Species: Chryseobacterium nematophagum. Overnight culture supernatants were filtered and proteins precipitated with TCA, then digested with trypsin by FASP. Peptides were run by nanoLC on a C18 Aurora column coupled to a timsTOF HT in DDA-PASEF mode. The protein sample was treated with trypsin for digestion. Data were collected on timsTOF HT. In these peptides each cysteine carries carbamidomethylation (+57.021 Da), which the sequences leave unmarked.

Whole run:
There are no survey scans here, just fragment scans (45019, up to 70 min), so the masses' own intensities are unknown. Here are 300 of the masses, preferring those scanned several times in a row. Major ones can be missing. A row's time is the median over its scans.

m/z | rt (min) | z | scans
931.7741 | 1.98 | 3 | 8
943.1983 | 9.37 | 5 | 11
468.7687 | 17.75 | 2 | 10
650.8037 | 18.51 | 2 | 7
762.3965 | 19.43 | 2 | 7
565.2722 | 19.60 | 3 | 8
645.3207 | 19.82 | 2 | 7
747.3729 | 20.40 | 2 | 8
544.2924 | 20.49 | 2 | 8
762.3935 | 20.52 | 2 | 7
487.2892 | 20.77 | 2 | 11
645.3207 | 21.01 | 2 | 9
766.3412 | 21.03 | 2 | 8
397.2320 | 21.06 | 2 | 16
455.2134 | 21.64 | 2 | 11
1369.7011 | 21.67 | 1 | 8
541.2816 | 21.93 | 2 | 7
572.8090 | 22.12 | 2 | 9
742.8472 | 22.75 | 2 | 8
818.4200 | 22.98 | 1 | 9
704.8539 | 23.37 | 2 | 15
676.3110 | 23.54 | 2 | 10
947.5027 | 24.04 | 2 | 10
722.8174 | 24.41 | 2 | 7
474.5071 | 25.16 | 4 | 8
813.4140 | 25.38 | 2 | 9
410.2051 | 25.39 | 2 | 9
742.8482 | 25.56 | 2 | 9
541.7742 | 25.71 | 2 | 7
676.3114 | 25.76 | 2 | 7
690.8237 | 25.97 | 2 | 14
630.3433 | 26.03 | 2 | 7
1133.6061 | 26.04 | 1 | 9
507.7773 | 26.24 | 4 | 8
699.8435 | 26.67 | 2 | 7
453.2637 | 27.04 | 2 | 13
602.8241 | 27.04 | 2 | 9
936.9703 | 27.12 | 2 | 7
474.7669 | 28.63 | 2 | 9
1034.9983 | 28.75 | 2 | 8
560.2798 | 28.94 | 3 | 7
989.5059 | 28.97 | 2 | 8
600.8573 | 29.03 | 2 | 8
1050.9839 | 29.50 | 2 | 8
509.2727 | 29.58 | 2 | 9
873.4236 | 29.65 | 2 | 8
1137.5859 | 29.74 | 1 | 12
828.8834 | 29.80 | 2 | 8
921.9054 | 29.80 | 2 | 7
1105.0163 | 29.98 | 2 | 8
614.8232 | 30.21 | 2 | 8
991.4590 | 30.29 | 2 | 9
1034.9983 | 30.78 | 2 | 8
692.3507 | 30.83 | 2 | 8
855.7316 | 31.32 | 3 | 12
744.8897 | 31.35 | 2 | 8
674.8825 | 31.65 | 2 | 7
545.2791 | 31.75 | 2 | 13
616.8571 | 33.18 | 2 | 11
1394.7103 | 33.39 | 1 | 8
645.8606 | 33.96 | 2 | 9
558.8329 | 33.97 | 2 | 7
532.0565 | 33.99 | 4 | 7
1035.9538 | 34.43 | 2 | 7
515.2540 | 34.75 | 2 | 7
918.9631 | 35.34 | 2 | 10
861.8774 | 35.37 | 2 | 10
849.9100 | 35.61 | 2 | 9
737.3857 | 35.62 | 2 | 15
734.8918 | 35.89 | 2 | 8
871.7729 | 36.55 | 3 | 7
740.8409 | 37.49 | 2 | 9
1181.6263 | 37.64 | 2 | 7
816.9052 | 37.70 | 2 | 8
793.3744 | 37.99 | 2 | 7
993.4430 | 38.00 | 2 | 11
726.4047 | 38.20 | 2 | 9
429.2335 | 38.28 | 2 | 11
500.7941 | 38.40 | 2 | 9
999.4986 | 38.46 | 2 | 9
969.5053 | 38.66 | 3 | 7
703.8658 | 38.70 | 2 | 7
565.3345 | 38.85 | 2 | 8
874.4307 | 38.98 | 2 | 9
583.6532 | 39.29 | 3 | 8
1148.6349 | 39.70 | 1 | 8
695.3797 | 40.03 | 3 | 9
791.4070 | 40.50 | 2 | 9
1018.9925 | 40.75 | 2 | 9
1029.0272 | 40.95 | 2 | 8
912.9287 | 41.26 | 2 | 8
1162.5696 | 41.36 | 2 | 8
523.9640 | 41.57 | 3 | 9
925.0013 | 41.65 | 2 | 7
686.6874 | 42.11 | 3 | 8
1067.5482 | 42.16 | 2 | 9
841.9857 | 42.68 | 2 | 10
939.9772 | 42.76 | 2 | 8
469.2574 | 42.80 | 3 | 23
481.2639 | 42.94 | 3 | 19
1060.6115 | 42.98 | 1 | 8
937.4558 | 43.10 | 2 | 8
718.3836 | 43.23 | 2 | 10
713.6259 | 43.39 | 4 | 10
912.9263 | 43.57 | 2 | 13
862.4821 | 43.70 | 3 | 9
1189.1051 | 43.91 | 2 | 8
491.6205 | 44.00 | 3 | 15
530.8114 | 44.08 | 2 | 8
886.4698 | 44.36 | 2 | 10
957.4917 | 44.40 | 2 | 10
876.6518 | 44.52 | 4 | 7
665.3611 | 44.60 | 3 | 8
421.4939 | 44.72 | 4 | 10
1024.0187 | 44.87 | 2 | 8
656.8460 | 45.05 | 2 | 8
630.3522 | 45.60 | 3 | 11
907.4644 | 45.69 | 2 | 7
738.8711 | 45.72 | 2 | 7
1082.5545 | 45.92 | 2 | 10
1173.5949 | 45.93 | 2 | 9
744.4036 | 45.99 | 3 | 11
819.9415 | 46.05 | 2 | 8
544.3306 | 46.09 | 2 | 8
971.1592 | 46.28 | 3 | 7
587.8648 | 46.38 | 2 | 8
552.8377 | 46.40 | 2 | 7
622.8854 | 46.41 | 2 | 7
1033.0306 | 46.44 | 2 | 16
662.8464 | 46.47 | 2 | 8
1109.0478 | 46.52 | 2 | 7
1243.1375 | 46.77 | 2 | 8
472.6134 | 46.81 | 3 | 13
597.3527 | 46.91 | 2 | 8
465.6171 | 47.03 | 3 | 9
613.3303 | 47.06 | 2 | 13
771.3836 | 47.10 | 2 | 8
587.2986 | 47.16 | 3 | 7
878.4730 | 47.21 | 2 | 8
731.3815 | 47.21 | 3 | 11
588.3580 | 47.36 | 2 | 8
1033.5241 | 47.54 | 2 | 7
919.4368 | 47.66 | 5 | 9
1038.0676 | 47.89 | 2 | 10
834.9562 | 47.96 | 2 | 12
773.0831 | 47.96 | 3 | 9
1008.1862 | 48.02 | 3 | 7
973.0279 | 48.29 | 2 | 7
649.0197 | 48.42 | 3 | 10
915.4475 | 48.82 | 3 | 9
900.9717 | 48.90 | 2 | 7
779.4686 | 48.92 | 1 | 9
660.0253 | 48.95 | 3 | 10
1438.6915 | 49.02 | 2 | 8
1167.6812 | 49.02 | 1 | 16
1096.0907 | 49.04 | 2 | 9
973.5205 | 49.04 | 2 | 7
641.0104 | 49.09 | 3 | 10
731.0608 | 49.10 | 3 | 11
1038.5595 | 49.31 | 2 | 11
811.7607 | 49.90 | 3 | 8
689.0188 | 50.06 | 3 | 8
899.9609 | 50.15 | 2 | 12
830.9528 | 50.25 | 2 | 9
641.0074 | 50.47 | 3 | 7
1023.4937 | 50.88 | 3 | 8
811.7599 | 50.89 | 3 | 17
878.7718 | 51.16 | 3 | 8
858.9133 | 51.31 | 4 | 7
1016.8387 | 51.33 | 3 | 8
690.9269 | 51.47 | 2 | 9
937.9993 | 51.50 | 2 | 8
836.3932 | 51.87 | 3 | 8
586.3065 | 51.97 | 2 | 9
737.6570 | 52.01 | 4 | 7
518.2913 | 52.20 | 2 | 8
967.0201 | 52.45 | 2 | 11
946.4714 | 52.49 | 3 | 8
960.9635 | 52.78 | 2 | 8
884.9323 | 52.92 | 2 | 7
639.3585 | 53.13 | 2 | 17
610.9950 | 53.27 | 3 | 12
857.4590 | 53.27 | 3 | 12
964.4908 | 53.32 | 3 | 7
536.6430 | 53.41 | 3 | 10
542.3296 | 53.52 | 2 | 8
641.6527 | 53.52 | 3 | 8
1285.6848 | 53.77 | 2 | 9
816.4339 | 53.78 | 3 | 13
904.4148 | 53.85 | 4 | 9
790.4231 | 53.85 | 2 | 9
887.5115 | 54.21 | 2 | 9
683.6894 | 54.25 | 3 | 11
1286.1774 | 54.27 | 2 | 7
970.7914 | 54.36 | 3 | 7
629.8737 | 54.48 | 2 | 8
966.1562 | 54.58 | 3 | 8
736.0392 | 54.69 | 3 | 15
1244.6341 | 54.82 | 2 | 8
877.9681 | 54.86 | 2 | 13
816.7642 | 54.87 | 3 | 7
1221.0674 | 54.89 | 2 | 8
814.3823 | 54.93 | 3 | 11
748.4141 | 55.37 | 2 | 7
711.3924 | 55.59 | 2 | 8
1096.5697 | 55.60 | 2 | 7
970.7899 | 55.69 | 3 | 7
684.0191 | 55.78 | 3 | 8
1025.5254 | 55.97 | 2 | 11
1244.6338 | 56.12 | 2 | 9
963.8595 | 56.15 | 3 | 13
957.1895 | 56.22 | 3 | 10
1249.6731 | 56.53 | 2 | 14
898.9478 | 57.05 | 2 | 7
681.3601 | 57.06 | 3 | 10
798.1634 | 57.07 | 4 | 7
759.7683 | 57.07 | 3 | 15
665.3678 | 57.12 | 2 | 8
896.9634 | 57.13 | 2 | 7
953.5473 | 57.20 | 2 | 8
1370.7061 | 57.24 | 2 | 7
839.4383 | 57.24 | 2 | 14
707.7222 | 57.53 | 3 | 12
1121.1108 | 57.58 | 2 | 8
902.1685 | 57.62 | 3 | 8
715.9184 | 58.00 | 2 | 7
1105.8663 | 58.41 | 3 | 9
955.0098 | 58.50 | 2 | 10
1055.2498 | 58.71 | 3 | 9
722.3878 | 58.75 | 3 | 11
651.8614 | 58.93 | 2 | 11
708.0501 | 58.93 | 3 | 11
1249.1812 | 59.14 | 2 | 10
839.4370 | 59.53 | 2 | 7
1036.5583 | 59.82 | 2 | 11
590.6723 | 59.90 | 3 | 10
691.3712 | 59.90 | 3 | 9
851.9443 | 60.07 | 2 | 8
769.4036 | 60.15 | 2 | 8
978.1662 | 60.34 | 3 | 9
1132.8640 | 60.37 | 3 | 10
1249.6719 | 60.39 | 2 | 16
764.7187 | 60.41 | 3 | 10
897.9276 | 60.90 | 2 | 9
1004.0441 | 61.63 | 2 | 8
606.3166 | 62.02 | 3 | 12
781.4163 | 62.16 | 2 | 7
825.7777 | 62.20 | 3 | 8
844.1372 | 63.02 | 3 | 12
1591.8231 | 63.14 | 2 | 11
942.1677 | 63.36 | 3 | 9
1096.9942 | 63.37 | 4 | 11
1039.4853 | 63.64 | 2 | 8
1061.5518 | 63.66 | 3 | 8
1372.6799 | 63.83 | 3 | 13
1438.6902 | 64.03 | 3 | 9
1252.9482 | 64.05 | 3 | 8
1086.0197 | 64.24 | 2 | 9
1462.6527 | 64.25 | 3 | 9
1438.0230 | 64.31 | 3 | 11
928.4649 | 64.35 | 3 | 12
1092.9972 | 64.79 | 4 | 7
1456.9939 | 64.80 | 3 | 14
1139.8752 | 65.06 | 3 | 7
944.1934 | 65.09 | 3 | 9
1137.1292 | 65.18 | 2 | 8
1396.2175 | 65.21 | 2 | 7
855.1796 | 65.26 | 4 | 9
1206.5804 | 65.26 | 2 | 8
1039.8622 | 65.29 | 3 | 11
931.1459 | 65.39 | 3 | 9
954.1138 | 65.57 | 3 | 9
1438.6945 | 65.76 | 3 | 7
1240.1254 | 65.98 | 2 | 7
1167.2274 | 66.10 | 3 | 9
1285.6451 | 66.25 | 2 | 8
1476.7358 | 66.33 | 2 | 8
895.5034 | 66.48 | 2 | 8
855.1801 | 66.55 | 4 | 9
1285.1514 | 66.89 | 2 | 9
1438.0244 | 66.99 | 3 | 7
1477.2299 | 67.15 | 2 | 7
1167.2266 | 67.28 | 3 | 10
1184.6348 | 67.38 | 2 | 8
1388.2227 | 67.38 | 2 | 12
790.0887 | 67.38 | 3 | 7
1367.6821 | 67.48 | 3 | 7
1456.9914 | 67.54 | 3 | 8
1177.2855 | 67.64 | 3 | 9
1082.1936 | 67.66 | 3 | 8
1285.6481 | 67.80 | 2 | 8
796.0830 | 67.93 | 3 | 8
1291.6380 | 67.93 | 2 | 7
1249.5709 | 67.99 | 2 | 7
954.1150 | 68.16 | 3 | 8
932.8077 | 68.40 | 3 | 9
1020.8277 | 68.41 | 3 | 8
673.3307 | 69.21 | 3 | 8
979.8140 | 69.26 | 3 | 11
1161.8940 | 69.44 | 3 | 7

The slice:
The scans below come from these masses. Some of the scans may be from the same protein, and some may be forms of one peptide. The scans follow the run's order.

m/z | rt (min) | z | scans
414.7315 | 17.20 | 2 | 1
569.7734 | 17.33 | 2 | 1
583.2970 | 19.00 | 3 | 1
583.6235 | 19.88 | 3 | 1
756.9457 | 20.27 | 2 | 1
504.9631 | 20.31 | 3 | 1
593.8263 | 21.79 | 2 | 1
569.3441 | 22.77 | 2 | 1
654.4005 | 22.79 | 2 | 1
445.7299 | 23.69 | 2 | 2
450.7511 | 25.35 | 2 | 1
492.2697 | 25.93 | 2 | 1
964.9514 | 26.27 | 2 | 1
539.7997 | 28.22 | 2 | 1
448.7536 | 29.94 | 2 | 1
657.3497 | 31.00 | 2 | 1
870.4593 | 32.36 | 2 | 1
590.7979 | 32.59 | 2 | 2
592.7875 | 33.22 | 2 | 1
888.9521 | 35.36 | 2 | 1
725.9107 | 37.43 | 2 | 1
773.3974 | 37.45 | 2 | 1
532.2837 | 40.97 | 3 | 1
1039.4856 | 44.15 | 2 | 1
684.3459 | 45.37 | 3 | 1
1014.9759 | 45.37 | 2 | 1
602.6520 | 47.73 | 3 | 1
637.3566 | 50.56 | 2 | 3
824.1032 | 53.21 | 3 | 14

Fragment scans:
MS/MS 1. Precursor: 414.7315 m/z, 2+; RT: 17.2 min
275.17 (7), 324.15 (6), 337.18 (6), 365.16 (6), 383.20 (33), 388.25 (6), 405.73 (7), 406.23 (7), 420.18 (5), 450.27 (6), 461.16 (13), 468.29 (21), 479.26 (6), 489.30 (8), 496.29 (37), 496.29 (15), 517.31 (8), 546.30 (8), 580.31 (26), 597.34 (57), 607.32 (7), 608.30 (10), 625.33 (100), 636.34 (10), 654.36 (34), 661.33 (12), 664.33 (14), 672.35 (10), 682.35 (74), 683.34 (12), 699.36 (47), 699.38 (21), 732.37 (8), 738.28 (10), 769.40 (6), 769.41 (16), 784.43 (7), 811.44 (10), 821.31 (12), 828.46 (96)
Assignments: 672.35 -> y6, 383.20 -> b3 +RPE, 496.29 -> b4 +L, 625.33 -> b5 +E, 682.35 -> b6 +G, 479.26 -> b4-NH3, 607.32 -> b5-H2O, 608.30 -> b5-NH3, 468.29 -> a4, 597.34 -> a5, 654.36 -> a6, 828.46 -> precursor
Possible sequences:
1) RPELEGK - high, 99%
Protein: UDP-N-acetyl-D-mannosamine dehydrogenase (D1632_06580, A0A3M7LB86)
Further peaks fit a co-eluting peptide: CHYHGTTIAGK/3 at m/z 415.53, with 275.17 -> y3, 461.16 -> b3, 489.30 -> y5, 784.43 -> y8

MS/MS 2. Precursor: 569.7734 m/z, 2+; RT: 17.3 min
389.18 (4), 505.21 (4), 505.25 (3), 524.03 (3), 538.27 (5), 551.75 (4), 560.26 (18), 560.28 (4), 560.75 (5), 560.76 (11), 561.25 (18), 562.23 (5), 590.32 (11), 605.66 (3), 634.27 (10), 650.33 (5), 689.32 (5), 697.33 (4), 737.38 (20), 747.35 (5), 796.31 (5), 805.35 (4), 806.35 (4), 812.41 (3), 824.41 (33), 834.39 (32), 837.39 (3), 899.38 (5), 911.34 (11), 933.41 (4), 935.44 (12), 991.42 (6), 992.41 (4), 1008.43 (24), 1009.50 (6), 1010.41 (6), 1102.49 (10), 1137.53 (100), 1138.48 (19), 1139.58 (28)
Assignments: 590.32 -> y5, 737.38 -> y6 +F, 824.41 -> y7 +S, 1009.50 -> y9 +GQ, 505.25 -> y9(2+), 935.44 -> y8-NH3, 560.76 -> precursor-H2O(2+), 561.25 -> precursor-NH3(2+)
Possible sequences:
1) EGQSFDEAKK - fairly high, 90%
Protein: Insulinase family protein (D1632_00705, A0A3M7LG34)

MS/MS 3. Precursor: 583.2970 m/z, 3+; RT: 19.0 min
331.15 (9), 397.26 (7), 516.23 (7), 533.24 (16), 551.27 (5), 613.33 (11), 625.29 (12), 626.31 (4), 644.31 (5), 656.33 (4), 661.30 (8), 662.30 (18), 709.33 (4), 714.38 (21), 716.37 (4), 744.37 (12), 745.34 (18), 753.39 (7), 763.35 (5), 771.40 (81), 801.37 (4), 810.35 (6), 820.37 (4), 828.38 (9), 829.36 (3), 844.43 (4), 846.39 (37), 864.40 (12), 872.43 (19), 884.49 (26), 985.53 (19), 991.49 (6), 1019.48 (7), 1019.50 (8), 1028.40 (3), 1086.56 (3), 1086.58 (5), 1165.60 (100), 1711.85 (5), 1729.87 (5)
Assignments: 397.26 -> y3 +HLK, 613.33 -> y5 +SE, 714.38 -> y6 +T, 771.40 -> y7 +G, 884.49 -> y8 +I, 985.53 -> y9 +T, 1086.58 -> y10 +T, 662.30 -> b6, 763.35 -> b7 +T, 864.40 -> b8 +T, 753.39 -> y7-H2O, 331.15 -> b3-H2O, 516.23 -> b5-H2O, 745.34 -> b7-H2O, 846.39 -> b8-H2O
Possible sequences:
1) HPNGQQTTIGTSEHLK - fairly high, 90%
Protein: Insulinase family protein (D1632_00705, A0A3M7LG34)

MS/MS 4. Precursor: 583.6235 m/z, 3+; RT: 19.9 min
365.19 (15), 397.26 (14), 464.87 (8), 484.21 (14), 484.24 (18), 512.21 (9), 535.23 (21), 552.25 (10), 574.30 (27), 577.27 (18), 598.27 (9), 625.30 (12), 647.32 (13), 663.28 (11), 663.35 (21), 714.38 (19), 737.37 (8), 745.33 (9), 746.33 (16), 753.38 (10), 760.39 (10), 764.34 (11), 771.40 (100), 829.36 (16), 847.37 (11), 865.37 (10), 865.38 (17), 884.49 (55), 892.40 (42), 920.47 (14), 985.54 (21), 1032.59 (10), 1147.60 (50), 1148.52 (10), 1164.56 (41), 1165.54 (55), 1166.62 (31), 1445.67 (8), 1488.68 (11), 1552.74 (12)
Against scan 3, the neutral mass is about 0.98 Da heavier. Shared peaks include that scan's y3, y6, y7, y8 and y9. Moved by the same mass: scan 3's b6 to 663.28, b7 to 764.34, b8 to 865.38.
Assignments: 397.26 -> y3 +HLK, 714.38 -> y6 +TSE, 771.40 -> y7 +G, 884.49 -> y8 +I, 985.54 -> y9 +T, 535.23 -> b5, 663.28 -> b6 +Q, 764.34 -> b7 +T, 865.38 -> b8 +T, 746.33 -> b7-H2O, 847.37 -> b8-H2O
Possible sequences:
1) HPN[Deamidated]GQQTTIGTSEHLK - medium, 65%
2) HPNGQ[Deamidated]QTTIGTSEHLK - very low, 25%
The site of the modification is ambiguous.
Protein: Insulinase family protein (D1632_00705, A0A3M7LG34)

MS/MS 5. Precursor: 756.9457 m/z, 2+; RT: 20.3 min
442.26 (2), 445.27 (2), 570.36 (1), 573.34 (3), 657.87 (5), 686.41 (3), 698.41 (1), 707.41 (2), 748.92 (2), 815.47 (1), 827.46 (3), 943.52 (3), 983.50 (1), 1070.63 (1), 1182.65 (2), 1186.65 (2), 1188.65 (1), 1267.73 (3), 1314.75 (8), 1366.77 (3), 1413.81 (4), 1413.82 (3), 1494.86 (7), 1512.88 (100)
Assignments: 445.27 -> y4, 573.34 -> y5 +Q, 686.41 -> y6 +L, 815.47 -> y7 +E, 943.52 -> y8 +Q, 1186.65 -> y10 +DK, 1314.75 -> y11 +K, 657.87 -> y11(2+), 1413.81 -> y12 +V, 707.41 -> y12(2+), 442.26 -> b4, 570.36 -> b5 +K, 698.41 -> b6 +Q, 827.46 -> b7 +E, 1182.65 -> b10 +LQN, 1366.77 -> b12 +IA, 1512.88 -> precursor
Possible sequences:
1) VVKDKQELQNIAK - high, 99%
Protein: Protease complex subunit PrcB family protein (D1632_14570, A0A3M7L7Q8)

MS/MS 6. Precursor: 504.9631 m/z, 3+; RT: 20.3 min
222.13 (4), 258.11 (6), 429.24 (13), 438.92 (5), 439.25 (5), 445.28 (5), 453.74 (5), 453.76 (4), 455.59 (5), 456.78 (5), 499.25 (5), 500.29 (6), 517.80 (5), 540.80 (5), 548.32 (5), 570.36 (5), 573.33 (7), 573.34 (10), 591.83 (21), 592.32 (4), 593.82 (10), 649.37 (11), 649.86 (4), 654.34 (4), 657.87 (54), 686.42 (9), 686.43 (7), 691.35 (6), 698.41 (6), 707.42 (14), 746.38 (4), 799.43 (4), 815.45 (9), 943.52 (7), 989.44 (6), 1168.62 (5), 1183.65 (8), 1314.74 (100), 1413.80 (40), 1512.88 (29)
Same neutral mass as scan 5, at another charge and at about the same time. Shared peaks include scan 5's y5, y6, y7, y8, y11, y11(2+), y12 and y12(2+).
Assignments: 445.28 -> y4, 573.33 -> y5 +Q, 686.42 -> y6 +L, 815.45 -> y7 +E, 943.52 -> y8 +Q, 593.82 -> y10(2+) +DK, 1314.74 -> y11 +K, 657.87 -> y11(2+), 438.92 -> y11(3+), 1413.80 -> y12 +V, 707.42 -> y12(2+), 570.36 -> b5, 698.41 -> b6 +Q, 591.83 -> b10(2+), 1168.62 -> y10-H2O, 649.37 -> y11-NH3(2+), 1512.88 -> precursor, 258.11 -> internal-QE
Possible sequences:
1) VVKDKQELQNIAK - high, 99%
Protein: Protease complex subunit PrcB family protein (D1632_14570, A0A3M7L7Q8)

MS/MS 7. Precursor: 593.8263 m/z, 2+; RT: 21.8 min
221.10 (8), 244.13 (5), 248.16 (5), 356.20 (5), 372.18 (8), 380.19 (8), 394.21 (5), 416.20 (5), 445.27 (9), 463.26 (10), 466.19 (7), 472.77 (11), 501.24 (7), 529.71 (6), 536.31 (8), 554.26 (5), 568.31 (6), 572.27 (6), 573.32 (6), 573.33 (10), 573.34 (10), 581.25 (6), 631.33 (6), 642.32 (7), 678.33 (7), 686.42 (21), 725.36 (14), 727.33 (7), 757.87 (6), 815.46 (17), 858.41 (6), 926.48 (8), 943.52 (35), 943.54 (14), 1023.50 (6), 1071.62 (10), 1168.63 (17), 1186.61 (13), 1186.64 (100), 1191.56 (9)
Compared with scan 6, the neutral mass is about 326.23 Da lighter. Shared peaks include scan 6's y4, y5, y6, y7 and y8. Shifted by that mass: scan 6's b5 to 244.13 (b2 here), b6 to 372.18 (b3 here).
Assignments: 445.27 -> y4, 573.34 -> y5 +Q, 686.42 -> y6 +L, 815.46 -> y7 +E, 943.52 -> y8 +Q, 1071.62 -> y9 +K, 536.31 -> y9(2+), 244.13 -> b2 +DK, 372.18 -> b3 +Q, 501.24 -> b4 +E, 926.48 -> y8-NH3, 463.26 -> y8-H2O(2+), 1023.50 -> b9-NH3, 1186.64 -> precursor
Possible sequences:
1) DKQELQNIAK - high, 99%
Protein: Protease complex subunit PrcB family protein (D1632_14570, A0A3M7L7Q8)

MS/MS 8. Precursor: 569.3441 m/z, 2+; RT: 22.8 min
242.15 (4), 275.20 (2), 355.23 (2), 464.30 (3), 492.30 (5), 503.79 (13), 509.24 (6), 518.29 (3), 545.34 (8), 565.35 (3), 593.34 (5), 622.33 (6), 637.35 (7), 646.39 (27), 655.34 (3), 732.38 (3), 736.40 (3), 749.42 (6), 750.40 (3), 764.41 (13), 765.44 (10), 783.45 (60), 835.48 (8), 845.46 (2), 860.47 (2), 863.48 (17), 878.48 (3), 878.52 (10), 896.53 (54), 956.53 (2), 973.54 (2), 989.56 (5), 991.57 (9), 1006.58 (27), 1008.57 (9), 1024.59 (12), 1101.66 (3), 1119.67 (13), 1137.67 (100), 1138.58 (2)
Assignments: 275.20 -> y2 +KK, 545.34 -> y5 +GNV, 646.39 -> y6 +T, 783.45 -> y7 +H, 896.53 -> y8 +I, 1024.59 -> y9 +Q, 242.15 -> b2 +IQ, 355.23 -> b3 +I, 492.30 -> b4 +H, 593.34 -> b5 +T, 764.41 -> b7 +GN, 863.48 -> b8 +V, 991.57 -> b9 +K, 765.44 -> y7-H2O, 878.52 -> y8-H2O, 1006.58 -> y9-H2O, 503.79 -> y9-H2O(2+), 845.46 -> b8-H2O, 973.54 -> b9-H2O, 464.30 -> a4, 565.35 -> a5, 835.48 -> a8, 1137.67 -> precursor
Possible sequences:
1) IQIHTGNVKK - high, 99%
Protein: Hemin-degrading factor (D1632_13115, A0A3M7L732)

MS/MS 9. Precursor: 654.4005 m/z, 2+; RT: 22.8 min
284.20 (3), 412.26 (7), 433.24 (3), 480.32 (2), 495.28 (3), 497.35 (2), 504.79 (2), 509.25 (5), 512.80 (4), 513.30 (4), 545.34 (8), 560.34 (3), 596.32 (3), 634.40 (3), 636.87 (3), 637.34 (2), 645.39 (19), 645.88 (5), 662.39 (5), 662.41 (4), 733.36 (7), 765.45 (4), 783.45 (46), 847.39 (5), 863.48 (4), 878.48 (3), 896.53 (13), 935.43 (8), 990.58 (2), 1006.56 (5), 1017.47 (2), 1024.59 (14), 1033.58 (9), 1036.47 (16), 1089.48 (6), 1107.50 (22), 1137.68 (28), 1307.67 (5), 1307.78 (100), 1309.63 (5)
Compared with scan 8, this peptide measures about 170.11 Da heavier. Recurring here: scan 8's y5, y7, y8 and y9. Moved by the same mass: that scan's b2 to 412.26 (b4 here), b4 to 662.39 (b6 here), b8 to 1033.58 (b10 here).
Assignments: 545.34 -> y5, 783.45 -> y7 +HT, 896.53 -> y8 +I, 1024.59 -> y9 +Q, 512.80 -> y9(2+), 1137.68 -> y10 +I, 284.20 -> b3 +GII, 412.26 -> b4 +Q, 662.39 -> b6 +IH, 1033.58 -> b10, 765.45 -> y7-H2O, 560.34 -> y10-H2O(2+), 634.40 -> a6, 645.39 -> precursor-H2O(2+), 645.88 -> precursor-NH3(2+), 1307.78 -> precursor, 513.30 -> y9(2+) 13C
Possible sequences:
1) GIIQIHTGNVKK - high, 99%
Protein: Hemin-degrading factor (D1632_13115, A0A3M7L732)

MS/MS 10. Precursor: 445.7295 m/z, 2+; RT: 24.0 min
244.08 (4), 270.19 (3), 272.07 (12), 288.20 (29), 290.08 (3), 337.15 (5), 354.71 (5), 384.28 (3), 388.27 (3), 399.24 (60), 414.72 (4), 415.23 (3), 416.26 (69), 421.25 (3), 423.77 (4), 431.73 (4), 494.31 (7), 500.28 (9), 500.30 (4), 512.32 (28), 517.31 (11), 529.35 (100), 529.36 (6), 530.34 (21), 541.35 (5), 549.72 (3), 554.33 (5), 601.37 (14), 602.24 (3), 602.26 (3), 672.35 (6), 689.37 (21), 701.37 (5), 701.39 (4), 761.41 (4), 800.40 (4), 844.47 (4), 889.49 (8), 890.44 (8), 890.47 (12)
Assignments: 416.26 -> y4, 601.37 -> y6 +GK, 761.41 -> y7 +C, 290.08 -> b2 +EC, 399.24 -> y4-NH3, 272.07 -> b2-H2O
Possible sequences:
1) ECGKIAGR - fairly high, 90%
Protein: Cyanophycin synthetase (cphA, A0A3M7L8L0)

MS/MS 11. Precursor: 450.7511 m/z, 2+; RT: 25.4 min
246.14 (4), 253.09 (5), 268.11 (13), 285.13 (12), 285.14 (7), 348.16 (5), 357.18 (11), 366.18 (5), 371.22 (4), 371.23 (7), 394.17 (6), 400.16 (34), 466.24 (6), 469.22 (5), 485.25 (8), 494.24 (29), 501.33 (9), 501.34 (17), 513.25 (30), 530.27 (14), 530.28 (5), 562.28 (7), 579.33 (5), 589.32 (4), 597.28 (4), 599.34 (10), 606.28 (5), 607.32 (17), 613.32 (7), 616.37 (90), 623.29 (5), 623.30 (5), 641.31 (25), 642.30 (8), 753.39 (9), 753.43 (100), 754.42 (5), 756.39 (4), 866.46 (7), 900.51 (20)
Assignments: 501.34 -> y4, 616.37 -> y5 +D, 753.43 -> y6 +H, 285.14 -> b2 +FH, 400.16 -> b3 +D, 513.25 -> b4 +L, 641.31 -> b5 +Q, 371.23 -> y3-NH3, 599.34 -> y5-NH3, 623.30 -> b5-H2O, 485.25 -> a4, 253.09 -> internal-HD, 357.18 -> internal-DLQ, 366.18 -> internal-HDL, 494.24 -> internal-HDLQ
Possible sequences:
1) FHDLQIK - high, 99%
Protein: DUF3575 domain-containing protein (D1632_17040, A0A3M7L974)

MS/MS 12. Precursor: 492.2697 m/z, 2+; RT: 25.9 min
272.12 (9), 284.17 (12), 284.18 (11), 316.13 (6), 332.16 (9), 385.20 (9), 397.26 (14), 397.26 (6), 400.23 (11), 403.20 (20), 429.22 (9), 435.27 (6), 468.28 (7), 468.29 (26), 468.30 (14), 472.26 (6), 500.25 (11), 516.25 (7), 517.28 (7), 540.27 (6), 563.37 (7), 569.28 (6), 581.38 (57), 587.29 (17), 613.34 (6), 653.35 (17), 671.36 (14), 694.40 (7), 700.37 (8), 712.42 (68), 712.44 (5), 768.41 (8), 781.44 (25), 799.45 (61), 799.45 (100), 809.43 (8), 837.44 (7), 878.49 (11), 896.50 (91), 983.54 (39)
Assignments: 284.17 -> y2 +HK, 397.26 -> y3 +I, 468.29 -> y4 +A, 581.38 -> y5 +L, 712.42 -> y6 +M, 799.45 -> y7 +S, 400.23 -> y7(2+), 896.50 -> y8 +P, 272.12 -> b3 +SPS, 516.25 -> b5 +ML, 587.29 -> b6 +A, 700.37 -> b7 +I, 837.44 -> b8 +H, 781.44 -> y7-H2O, 878.49 -> y8-H2O, 569.28 -> b6-H2O, 809.43 -> a8, 983.54 -> precursor, 316.13 -> internal-PSM, 403.20 -> internal-SMLA, 429.22 -> internal-PSML, 435.27 -> internal-LAIH, 500.25 -> internal-PSMLA, 613.34 -> internal-PSMLAI
Possible sequences:
1) SPSMLAIHK - high, 99%
Protein: Insulinase family protein (D1632_00705, A0A3M7LG34)

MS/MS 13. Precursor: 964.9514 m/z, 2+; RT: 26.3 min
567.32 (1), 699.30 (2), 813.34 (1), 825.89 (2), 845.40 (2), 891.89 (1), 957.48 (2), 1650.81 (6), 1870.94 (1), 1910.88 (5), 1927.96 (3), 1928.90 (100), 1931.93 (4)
Assignments: 567.32 -> y4, 845.40 -> y6 +YD, 1650.81 -> y13, 825.89 -> y13(2+), 699.30 -> b5, 813.34 -> b6 +N, 891.89 -> b14(2+), 1928.90 -> precursor
Possible sequences:
1) YDYKENSALYDEKYK - fairly high, 90%
Protein: Uncharacterized protein (D1632_16755, A0A3M7L7H2)

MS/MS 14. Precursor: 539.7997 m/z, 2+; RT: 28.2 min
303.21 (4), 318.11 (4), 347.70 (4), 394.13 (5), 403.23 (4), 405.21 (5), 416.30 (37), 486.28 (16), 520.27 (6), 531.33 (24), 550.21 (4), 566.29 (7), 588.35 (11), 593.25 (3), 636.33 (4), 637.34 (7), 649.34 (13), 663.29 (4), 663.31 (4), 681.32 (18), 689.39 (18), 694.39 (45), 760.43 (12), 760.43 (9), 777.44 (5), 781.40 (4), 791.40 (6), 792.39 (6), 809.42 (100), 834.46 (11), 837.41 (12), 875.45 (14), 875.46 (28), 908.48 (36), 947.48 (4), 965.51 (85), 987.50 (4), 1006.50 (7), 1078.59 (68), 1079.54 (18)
Assignments: 303.21 -> y2 +RK, 416.30 -> y3 +L, 531.33 -> y4 +D, 694.39 -> y5 +Y, 347.70 -> y5(2+), 809.42 -> y6 +D, 405.21 -> y6(2+), 908.48 -> y7 +V, 965.51 -> y8 +G, 663.29 -> b6, 791.40 -> y6-H2O, 792.39 -> y6-NH3, 947.48 -> y8-H2O, 1078.59 -> precursor
Possible sequences:
1) LGVDYDLRK - high, 99%
Protein: Insulinase family protein (D1632_00705, A0A3M7LG34)

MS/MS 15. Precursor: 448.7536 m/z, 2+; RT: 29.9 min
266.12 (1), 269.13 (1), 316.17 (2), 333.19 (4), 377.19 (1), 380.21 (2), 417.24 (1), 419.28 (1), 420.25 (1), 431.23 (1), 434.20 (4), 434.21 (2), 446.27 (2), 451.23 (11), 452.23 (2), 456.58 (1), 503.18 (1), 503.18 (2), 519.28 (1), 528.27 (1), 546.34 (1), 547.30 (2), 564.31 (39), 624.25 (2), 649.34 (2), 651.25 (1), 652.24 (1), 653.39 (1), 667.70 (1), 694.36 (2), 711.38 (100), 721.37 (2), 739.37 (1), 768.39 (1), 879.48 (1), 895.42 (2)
Assignments: 451.23 -> y3 +FER, 564.31 -> y4 +L, 711.38 -> y5 +F, 420.25 -> y6(2+) +K, 333.19 -> b3 +GKF, 446.27 -> b4 +L, 434.21 -> y3-NH3, 547.30 -> y4-NH3, 694.36 -> y5-NH3, 316.17 -> b3-NH3
Possible sequences:
1) GKFLFER - high, 99%
Protein: Cytochrome c (D1632_02755, A0A3M7LDV7)

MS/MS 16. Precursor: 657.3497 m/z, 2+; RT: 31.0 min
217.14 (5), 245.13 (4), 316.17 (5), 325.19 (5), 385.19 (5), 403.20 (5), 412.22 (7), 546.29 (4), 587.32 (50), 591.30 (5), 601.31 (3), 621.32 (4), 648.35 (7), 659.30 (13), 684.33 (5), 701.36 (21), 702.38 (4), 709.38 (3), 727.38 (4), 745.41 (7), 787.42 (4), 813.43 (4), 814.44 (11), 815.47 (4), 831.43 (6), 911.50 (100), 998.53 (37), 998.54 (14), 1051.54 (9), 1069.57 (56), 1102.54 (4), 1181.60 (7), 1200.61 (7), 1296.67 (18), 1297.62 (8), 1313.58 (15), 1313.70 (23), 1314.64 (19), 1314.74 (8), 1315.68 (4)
Assignments: 587.32 -> y6, 701.36 -> y7 +N, 814.44 -> y8 +L, 911.50 -> y9 +P, 998.53 -> y10 +S, 1069.57 -> y11 +A, 1200.61 -> y12 +M, 245.13 -> b2 +IM, 316.17 -> b3 +A, 403.20 -> b4 +S, 727.38 -> b7 +PLN, 684.33 -> y7-NH3, 1051.54 -> y11-H2O, 385.19 -> b4-H2O, 709.38 -> b7-H2O, 217.14 -> a2, 648.35 -> precursor-H2O(2+), 1313.70 -> precursor, 325.19 -> internal-PLN
Possible sequences:
1) IMASPLNPANSAK - high, 99%
Protein: Cytochrome c (D1632_02755, A0A3M7LDV7)

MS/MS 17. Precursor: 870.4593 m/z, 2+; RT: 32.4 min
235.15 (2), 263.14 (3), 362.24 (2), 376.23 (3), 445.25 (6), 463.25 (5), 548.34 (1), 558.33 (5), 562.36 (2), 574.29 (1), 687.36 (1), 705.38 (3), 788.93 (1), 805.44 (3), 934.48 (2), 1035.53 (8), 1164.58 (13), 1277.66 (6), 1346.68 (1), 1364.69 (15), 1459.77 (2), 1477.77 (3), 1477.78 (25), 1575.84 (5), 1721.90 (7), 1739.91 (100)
Assignments: 1277.66 -> y12, 1364.69 -> y13 +S, 1477.77 -> y14 +I, 263.14 -> b2 +VY, 376.23 -> b3 +I, 463.25 -> b4 +S, 1346.68 -> y13-H2O, 1459.77 -> y14-H2O, 445.25 -> b4-H2O, 235.15 -> a2, 1739.91 -> precursor
Possible sequences:
1) VYISSDGTSERLVASR - low, 60%
Protein: Uncharacterized protein (D1632_04670, A0A3M7LD73), if the peptide is right

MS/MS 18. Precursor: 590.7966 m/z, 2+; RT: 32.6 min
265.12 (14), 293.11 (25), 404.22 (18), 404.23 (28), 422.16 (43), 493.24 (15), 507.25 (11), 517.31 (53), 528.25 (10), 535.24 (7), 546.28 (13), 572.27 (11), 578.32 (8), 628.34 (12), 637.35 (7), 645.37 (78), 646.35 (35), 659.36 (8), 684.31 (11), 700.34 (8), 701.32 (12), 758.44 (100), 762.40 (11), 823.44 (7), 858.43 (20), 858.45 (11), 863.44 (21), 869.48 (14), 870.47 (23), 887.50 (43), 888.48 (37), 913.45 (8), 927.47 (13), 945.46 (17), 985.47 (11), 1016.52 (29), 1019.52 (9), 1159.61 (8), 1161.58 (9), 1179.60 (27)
Assignments: 404.23 -> y4, 517.31 -> y5 +I, 645.37 -> y6 +Q, 758.44 -> y7 +L, 887.50 -> y8 +E, 1016.52 -> y9 +Q[Deamidated], 293.11 -> b2 +YQ[Deamidated], 422.16 -> b3 +E, 535.24 -> b4 +L, 628.34 -> y6-NH3, 869.48 -> y8-H2O, 870.47 -> y8-NH3, 265.12 -> a2, 507.25 -> a4, 1179.60 -> precursor
Possible sequences:
1) YQ[Deamidated]ELQITAGR picked at isotope +1 - fairly high, 90%

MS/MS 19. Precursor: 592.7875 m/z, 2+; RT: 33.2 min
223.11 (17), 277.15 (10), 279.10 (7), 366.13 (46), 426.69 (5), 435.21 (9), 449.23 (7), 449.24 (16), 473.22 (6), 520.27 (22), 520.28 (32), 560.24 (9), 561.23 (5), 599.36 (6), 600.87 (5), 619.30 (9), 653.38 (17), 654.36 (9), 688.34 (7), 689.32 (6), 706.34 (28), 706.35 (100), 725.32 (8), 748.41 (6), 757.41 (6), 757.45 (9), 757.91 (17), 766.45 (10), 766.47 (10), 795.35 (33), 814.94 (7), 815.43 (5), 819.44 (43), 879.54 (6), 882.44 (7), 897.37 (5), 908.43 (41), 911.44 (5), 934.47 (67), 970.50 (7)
Assignments: 795.35 -> y6, 908.43 -> y7 +L, 277.15 -> b2 +IY
Possible sequences:
1) IYLAYCPER - fairly high, 90%
Protein: UDP-N-acetyl-D-mannosamine dehydrogenase (D1632_06580, A0A3M7LB86)

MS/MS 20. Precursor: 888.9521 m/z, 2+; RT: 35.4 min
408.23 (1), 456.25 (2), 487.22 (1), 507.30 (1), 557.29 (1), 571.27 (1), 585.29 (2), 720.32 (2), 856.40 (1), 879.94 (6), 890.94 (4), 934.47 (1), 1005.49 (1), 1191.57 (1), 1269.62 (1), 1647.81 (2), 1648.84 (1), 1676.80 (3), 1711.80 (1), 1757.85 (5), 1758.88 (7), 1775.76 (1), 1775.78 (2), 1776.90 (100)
Assignments: 408.23 -> y3 +FNK, 507.30 -> y4 +V, 1648.84 -> y15, 456.25 -> b4, 571.27 -> b5 +D, 856.40 -> b8 +GEV, 879.94 -> precursor-H2O(2+), 1776.90 -> precursor
Possible sequences:
1) KPTEDGEVTAIEVFNK - fairly high, 90%
Protein: Hemin-degrading factor (D1632_13115, A0A3M7L732)

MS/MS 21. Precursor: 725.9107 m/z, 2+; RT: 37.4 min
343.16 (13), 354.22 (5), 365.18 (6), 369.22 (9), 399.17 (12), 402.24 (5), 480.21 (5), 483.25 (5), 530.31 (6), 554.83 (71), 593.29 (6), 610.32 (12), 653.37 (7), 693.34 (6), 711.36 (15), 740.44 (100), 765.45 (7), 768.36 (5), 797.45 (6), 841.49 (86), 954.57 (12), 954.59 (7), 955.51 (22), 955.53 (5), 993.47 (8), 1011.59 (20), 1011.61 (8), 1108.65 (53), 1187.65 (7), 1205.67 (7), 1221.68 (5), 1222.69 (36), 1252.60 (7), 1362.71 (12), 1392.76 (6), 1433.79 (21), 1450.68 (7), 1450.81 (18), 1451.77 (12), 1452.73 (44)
Assignments: 402.24 -> y3 +LNR, 530.31 -> y4 +Q, 740.44 -> y6 +PI, 841.49 -> y7 +T, 954.57 -> y8 +I, 1011.59 -> y9 +G, 1108.65 -> y10 +P, 554.83 -> y10(2+), 1222.69 -> y11 +N, 343.16 -> b3 +VEN, 610.32 -> b6 +PGI, 711.36 -> b7 +T, 1205.67 -> y11-NH3, 480.21 -> b5-NH3, 593.29 -> b6-NH3, 1450.81 -> precursor, 369.22 -> internal-PGIT
Possible sequences:
1) VENPGITPIQLNR - high, 99%
Protein: Insulinase family protein (D1632_00705, A0A3M7LG34)

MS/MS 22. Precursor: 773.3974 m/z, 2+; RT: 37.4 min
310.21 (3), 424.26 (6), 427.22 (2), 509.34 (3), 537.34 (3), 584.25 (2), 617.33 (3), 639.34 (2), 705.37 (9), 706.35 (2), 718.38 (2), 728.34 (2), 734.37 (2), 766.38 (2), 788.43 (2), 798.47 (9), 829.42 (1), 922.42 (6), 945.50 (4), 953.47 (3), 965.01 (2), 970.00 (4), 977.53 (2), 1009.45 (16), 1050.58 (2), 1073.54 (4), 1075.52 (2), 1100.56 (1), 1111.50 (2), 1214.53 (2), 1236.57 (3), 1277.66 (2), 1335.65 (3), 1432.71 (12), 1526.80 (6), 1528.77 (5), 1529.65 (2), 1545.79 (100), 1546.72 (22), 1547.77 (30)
Assignments: 705.37 -> y7, 922.42 -> y9 +GC, 1009.45 -> y10 +S, 1236.57 -> y12 +NI, 1335.65 -> y13 +V, 1432.71 -> y14 +P, 310.21 -> b3 +IPV, 424.26 -> b4 +N, 537.34 -> b5 +I, 509.34 -> a5, 1545.79 -> precursor
Possible sequences:
1) IPVNISGCPGGFTAR - high, 99%
Protein: Protein glutaminase domain-containing protein (D1632_06080, A0A3M7LB02)

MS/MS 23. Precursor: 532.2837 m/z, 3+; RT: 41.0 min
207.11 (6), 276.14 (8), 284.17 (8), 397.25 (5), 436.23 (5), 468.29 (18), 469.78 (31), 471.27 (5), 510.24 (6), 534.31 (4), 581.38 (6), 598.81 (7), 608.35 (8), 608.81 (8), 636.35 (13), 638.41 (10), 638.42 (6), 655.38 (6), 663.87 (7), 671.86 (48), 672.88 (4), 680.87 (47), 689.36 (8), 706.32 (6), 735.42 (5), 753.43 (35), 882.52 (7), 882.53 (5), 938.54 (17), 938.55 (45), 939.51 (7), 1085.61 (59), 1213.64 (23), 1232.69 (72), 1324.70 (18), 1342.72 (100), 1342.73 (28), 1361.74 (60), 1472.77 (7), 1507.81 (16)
Assignments: 284.17 -> y2 +HK, 397.25 -> y3 +L, 468.29 -> y4 +A, 581.38 -> y5 +L, 638.41 -> y6 +G, 753.43 -> y7 +D, 938.55 -> y9 +GK, 469.78 -> y9(2+), 1085.61 -> y10 +F, 1232.69 -> y11 +F, 680.87 -> y12(2+) +Q, 1507.81 -> y13 +F, 510.24 -> b4, 735.42 -> y7-H2O, 534.31 -> y10-H2O(2+), 1342.73 -> y12-H2O, 671.86 -> y12-H2O(2+), 207.11 -> a2
Possible sequences:
1) SFQFFGKDGLALHK - high, 99%
Protein: Hemin-degrading factor (D1632_13115, A0A3M7L732)

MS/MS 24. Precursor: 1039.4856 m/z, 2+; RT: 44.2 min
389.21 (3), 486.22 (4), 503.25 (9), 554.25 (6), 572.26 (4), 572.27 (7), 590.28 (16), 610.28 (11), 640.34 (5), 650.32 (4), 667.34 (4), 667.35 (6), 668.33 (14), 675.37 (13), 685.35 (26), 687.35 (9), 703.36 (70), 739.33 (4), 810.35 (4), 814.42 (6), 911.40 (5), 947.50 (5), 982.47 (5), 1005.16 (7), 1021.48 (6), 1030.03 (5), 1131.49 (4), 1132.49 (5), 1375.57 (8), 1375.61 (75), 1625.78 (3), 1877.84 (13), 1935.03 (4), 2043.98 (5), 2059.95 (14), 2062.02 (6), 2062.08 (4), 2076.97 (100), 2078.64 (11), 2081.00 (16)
Assignments: 610.28 -> y5, 739.33 -> y6 +E, 810.35 -> y7 +A, 911.40 -> y8 +T, 1131.49 -> y10 +GY, 1375.61 -> y12 +PF, 1877.84 -> y17, 389.21 -> b4, 590.28 -> b6 +SN, 703.36 -> b7 +I, 947.50 -> b9 +PF, 572.27 -> b6-H2O, 685.35 -> b7-H2O, 675.37 -> a7, 1132.49 -> y10 13C
Possible sequences:
1) TVTSSNIPFGYTAEGCFAR - high, 99%
Protein: Protein glutaminase domain-containing protein (D1632_06080, A0A3M7LB02)

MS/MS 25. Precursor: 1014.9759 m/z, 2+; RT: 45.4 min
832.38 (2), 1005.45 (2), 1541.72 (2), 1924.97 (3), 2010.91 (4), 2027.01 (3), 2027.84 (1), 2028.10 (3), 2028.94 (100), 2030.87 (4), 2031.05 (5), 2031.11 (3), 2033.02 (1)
Assignments: 832.38 -> y6, 1541.72 -> y12, 2028.94 -> precursor
Possible sequences:
1) AWTELKDTHDFFMMTR - low, 60%
Protein: Hemin-degrading factor (D1632_13115, A0A3M7L732), if the peptide is right

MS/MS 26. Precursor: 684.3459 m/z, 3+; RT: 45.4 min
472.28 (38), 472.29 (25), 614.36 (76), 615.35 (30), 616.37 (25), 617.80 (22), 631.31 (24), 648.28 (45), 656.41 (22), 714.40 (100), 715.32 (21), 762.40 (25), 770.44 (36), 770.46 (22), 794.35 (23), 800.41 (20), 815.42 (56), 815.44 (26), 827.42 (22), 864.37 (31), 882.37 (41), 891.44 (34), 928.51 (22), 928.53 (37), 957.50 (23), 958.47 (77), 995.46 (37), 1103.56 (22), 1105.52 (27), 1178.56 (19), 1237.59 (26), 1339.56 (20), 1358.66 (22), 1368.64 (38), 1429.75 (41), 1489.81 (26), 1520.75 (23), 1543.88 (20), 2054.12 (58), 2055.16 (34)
Assignments: 714.40 -> y6, 815.44 -> y7 +T, 928.53 -> y8 +L, 648.28 -> b5, 882.37 -> b7 +FS, 995.46 -> b8 +L, 864.37 -> b7-H2O, 1105.52 -> b9-H2O
Possible sequences:
1) RFNDDFSLQLTPSFVHK - fairly high, 90%
Protein: DUF5777 domain-containing protein (D1631_16825, A0A3M7TK21)

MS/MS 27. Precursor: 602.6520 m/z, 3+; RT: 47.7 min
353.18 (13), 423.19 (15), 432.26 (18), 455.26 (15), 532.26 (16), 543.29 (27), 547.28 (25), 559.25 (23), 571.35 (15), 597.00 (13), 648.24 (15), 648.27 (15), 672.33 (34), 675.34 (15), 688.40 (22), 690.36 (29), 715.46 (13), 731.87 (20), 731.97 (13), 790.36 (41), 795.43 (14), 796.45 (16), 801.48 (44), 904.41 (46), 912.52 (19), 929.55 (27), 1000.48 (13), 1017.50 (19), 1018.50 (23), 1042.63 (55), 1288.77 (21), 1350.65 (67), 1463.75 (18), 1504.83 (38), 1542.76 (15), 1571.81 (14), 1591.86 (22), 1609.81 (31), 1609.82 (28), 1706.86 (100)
Assignments: 432.26 -> y3 +EKR, 547.28 -> y4 +D, 790.36 -> y6 +NE, 904.41 -> y7 +N, 1017.50 -> y8 +L, 675.34 -> y11(2+) +NAF, 731.87 -> y12(2+) +I, 1609.81 -> y13 +F, 1706.86 -> y14 +P, 1000.48 -> y8-NH3, 543.29 -> internal-PFINA, 690.36 -> internal-PFINAF, 1018.50 -> y8 13C
Possible sequences:
1) VPFINAFLNNEDEKR - fairly high, 90%
Protein: DUF3575 domain-containing protein (D1632_17040, A0A3M7L974)

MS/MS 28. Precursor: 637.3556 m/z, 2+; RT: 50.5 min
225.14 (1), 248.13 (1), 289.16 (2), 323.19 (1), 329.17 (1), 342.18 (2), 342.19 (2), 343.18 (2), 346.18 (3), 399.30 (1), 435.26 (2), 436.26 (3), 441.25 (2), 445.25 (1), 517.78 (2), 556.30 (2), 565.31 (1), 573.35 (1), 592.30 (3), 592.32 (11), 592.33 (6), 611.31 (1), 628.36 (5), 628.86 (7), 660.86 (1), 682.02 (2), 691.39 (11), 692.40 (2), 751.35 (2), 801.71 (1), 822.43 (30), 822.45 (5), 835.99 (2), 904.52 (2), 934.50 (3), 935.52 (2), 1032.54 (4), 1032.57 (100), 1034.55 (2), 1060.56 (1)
Assignments: 289.16 -> y2 +NR, 346.18 -> y3 +G, 445.25 -> y4 +V, 592.32 -> y5 +F, 691.39 -> y6 +V, 822.43 -> y7 +M, 935.52 -> y8 +I, 1032.57 -> y9 +P, 435.26 -> b4-NH3, 565.31 -> b5-H2O, 628.36 -> precursor-H2O(2+), 342.18 -> internal-PIM, 441.25 -> internal-PIMV, 628.86 -> precursor-H2O(2+) 13C
Possible sequences:
1) QIPIMVFVGNR - high, 99%
Protein: Hemin-degrading factor (D1632_13115, A0A3M7L732)

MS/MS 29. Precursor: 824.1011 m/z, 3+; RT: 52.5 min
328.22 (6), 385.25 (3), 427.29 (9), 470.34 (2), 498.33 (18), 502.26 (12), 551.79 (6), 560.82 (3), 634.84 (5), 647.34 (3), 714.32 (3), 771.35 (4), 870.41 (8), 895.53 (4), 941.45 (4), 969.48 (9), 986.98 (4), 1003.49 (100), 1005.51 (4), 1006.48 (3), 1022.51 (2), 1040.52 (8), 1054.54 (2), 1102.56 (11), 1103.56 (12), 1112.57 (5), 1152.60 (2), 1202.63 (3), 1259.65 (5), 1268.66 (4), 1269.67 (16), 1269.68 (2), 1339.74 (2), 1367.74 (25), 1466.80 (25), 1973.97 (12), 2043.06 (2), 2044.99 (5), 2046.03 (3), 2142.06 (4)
Assignments: none made
Possible sequences: unknown
Several fragments fit a peptide of similar m/z: TLIVAPQTAGCVGVVPMQCLQVK/3 at m/z 823.76, with 328.22 -> b3, 427.29 -> b4, 498.33 -> b5, 895.53 -> b9, 1112.57 -> b11, 1268.66 -> b13, 1367.74 -> b14, 1466.80 -> b15

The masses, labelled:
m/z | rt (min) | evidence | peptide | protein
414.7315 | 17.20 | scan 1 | RPELEGK | UDP-N-acetyl-D-mannosamine dehydrogenase (A0A3M7LB86)
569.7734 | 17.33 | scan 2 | EGQSFDEAKK | Insulinase family protein (A0A3M7LG34)
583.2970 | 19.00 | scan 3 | HPNGQQTTIGTSEHLK | Insulinase family protein (A0A3M7LG34)
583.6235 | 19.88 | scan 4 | HPN[Deamidated]GQQTTIGTSEHLK (site uncertain) | Insulinase family protein (A0A3M7LG34)
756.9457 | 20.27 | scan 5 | VVKDKQELQNIAK | Protease complex subunit PrcB family protein (A0A3M7L7Q8)
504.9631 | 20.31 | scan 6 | VVKDKQELQNIAK | Protease complex subunit PrcB family protein (A0A3M7L7Q8)
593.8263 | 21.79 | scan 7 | DKQELQNIAK | Protease complex subunit PrcB family protein (A0A3M7L7Q8)
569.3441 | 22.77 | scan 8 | IQIHTGNVKK | Hemin-degrading factor (A0A3M7L732)
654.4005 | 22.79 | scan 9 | GIIQIHTGNVKK | Hemin-degrading factor (A0A3M7L732)
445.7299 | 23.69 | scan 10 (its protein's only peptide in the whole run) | ECGKIAGR | cphA (rests on one peptide)
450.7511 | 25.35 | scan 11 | FHDLQIK | DUF3575 domain-containing protein (A0A3M7L974)
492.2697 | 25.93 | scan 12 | SPSMLAIHK | Insulinase family protein (A0A3M7LG34)
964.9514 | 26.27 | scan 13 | YDYKENSALYDEKYK | Uncharacterized protein (A0A3M7L7H2)
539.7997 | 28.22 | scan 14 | LGVDYDLRK | Insulinase family protein (A0A3M7LG34)
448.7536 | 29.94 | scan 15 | GKFLFER | Cytochrome c (A0A3M7LDV7)
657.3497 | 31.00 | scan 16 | IMASPLNPANSAK | Cytochrome c (A0A3M7LDV7)
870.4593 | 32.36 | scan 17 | VYISSDGTSERLVASR (uncertain) | Uncharacterized protein (A0A3M7LD73), if the peptide is right
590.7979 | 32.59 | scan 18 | YQ[Deamidated]ELQITAGR picked at isotope +1 | -
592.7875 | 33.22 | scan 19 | IYLAYCPER | UDP-N-acetyl-D-mannosamine dehydrogenase (A0A3M7LB86)
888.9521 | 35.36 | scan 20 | KPTEDGEVTAIEVFNK | Hemin-degrading factor (A0A3M7L732)
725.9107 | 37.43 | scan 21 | VENPGITPIQLNR | Insulinase family protein (A0A3M7LG34)
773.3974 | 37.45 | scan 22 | IPVNISGCPGGFTAR | Protein glutaminase domain-containing protein (A0A3M7LB02)
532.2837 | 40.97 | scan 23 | SFQFFGKDGLALHK | Hemin-degrading factor (A0A3M7L732)
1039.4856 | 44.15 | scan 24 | TVTSSNIPFGYTAEGCFAR | Protein glutaminase domain-containing protein (A0A3M7LB02)
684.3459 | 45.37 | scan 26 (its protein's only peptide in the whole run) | RFNDDFSLQLTPSFVHK | DUF5777 domain-containing protein (A0A3M7TK21) (rests on one peptide)
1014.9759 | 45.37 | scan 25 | AWTELKDTHDFFMMTR (uncertain) | Hemin-degrading factor (A0A3M7L732), if the peptide is right
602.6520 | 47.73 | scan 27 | VPFINAFLNNEDEKR | DUF3575 domain-containing protein (A0A3M7L974)
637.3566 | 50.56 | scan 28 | QIPIMVFVGNR | Hemin-degrading factor (A0A3M7L732)
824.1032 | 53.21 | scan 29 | unlabelled | -

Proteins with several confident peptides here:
- Scans 1 and 19: 2 peptides of UDP-N-acetyl-D-mannosamine dehydrogenase (D1632_06580, A0A3M7LB86). These scans cover residues 136-151 of its 402 residues.
- Scans 2, 3, 4, 12, 14 and 21: 5 peptides of Insulinase family protein (D1632_00705, A0A3M7LG34). These scans cover residues 240-264, 398-407, 507-519 and 902-910 of its 970 residues.
- Scans 5, 6 and 7: 2 peptides of Protease complex subunit PrcB family protein (D1632_14570, A0A3M7L7Q8). These scans cover residues 48-60 of its 152 residues.
- Scans 8, 9, 20, 23 and 28: 5 peptides of Hemin-degrading factor (D1632_13115, A0A3M7L732). These scans cover residues 124-137, 242-264 and 296-311 of its 342 residues. Scan 25 may belong here too.
- Scans 11 and 27: 2 peptides of DUF3575 domain-containing protein (D1632_17040, A0A3M7L974). These scans cover residues 71-92 of its 252 residues.
- Scans 15 and 16: 2 peptides of Cytochrome c (D1632_02755, A0A3M7LDV7). These scans cover residues 111-123 and 128-134 of its 228 residues.
- Scans 22 and 24: 2 peptides of Protein glutaminase domain-containing protein (D1632_06080, A0A3M7LB02). These scans cover residues 62-80 and 202-216 of its 216 residues.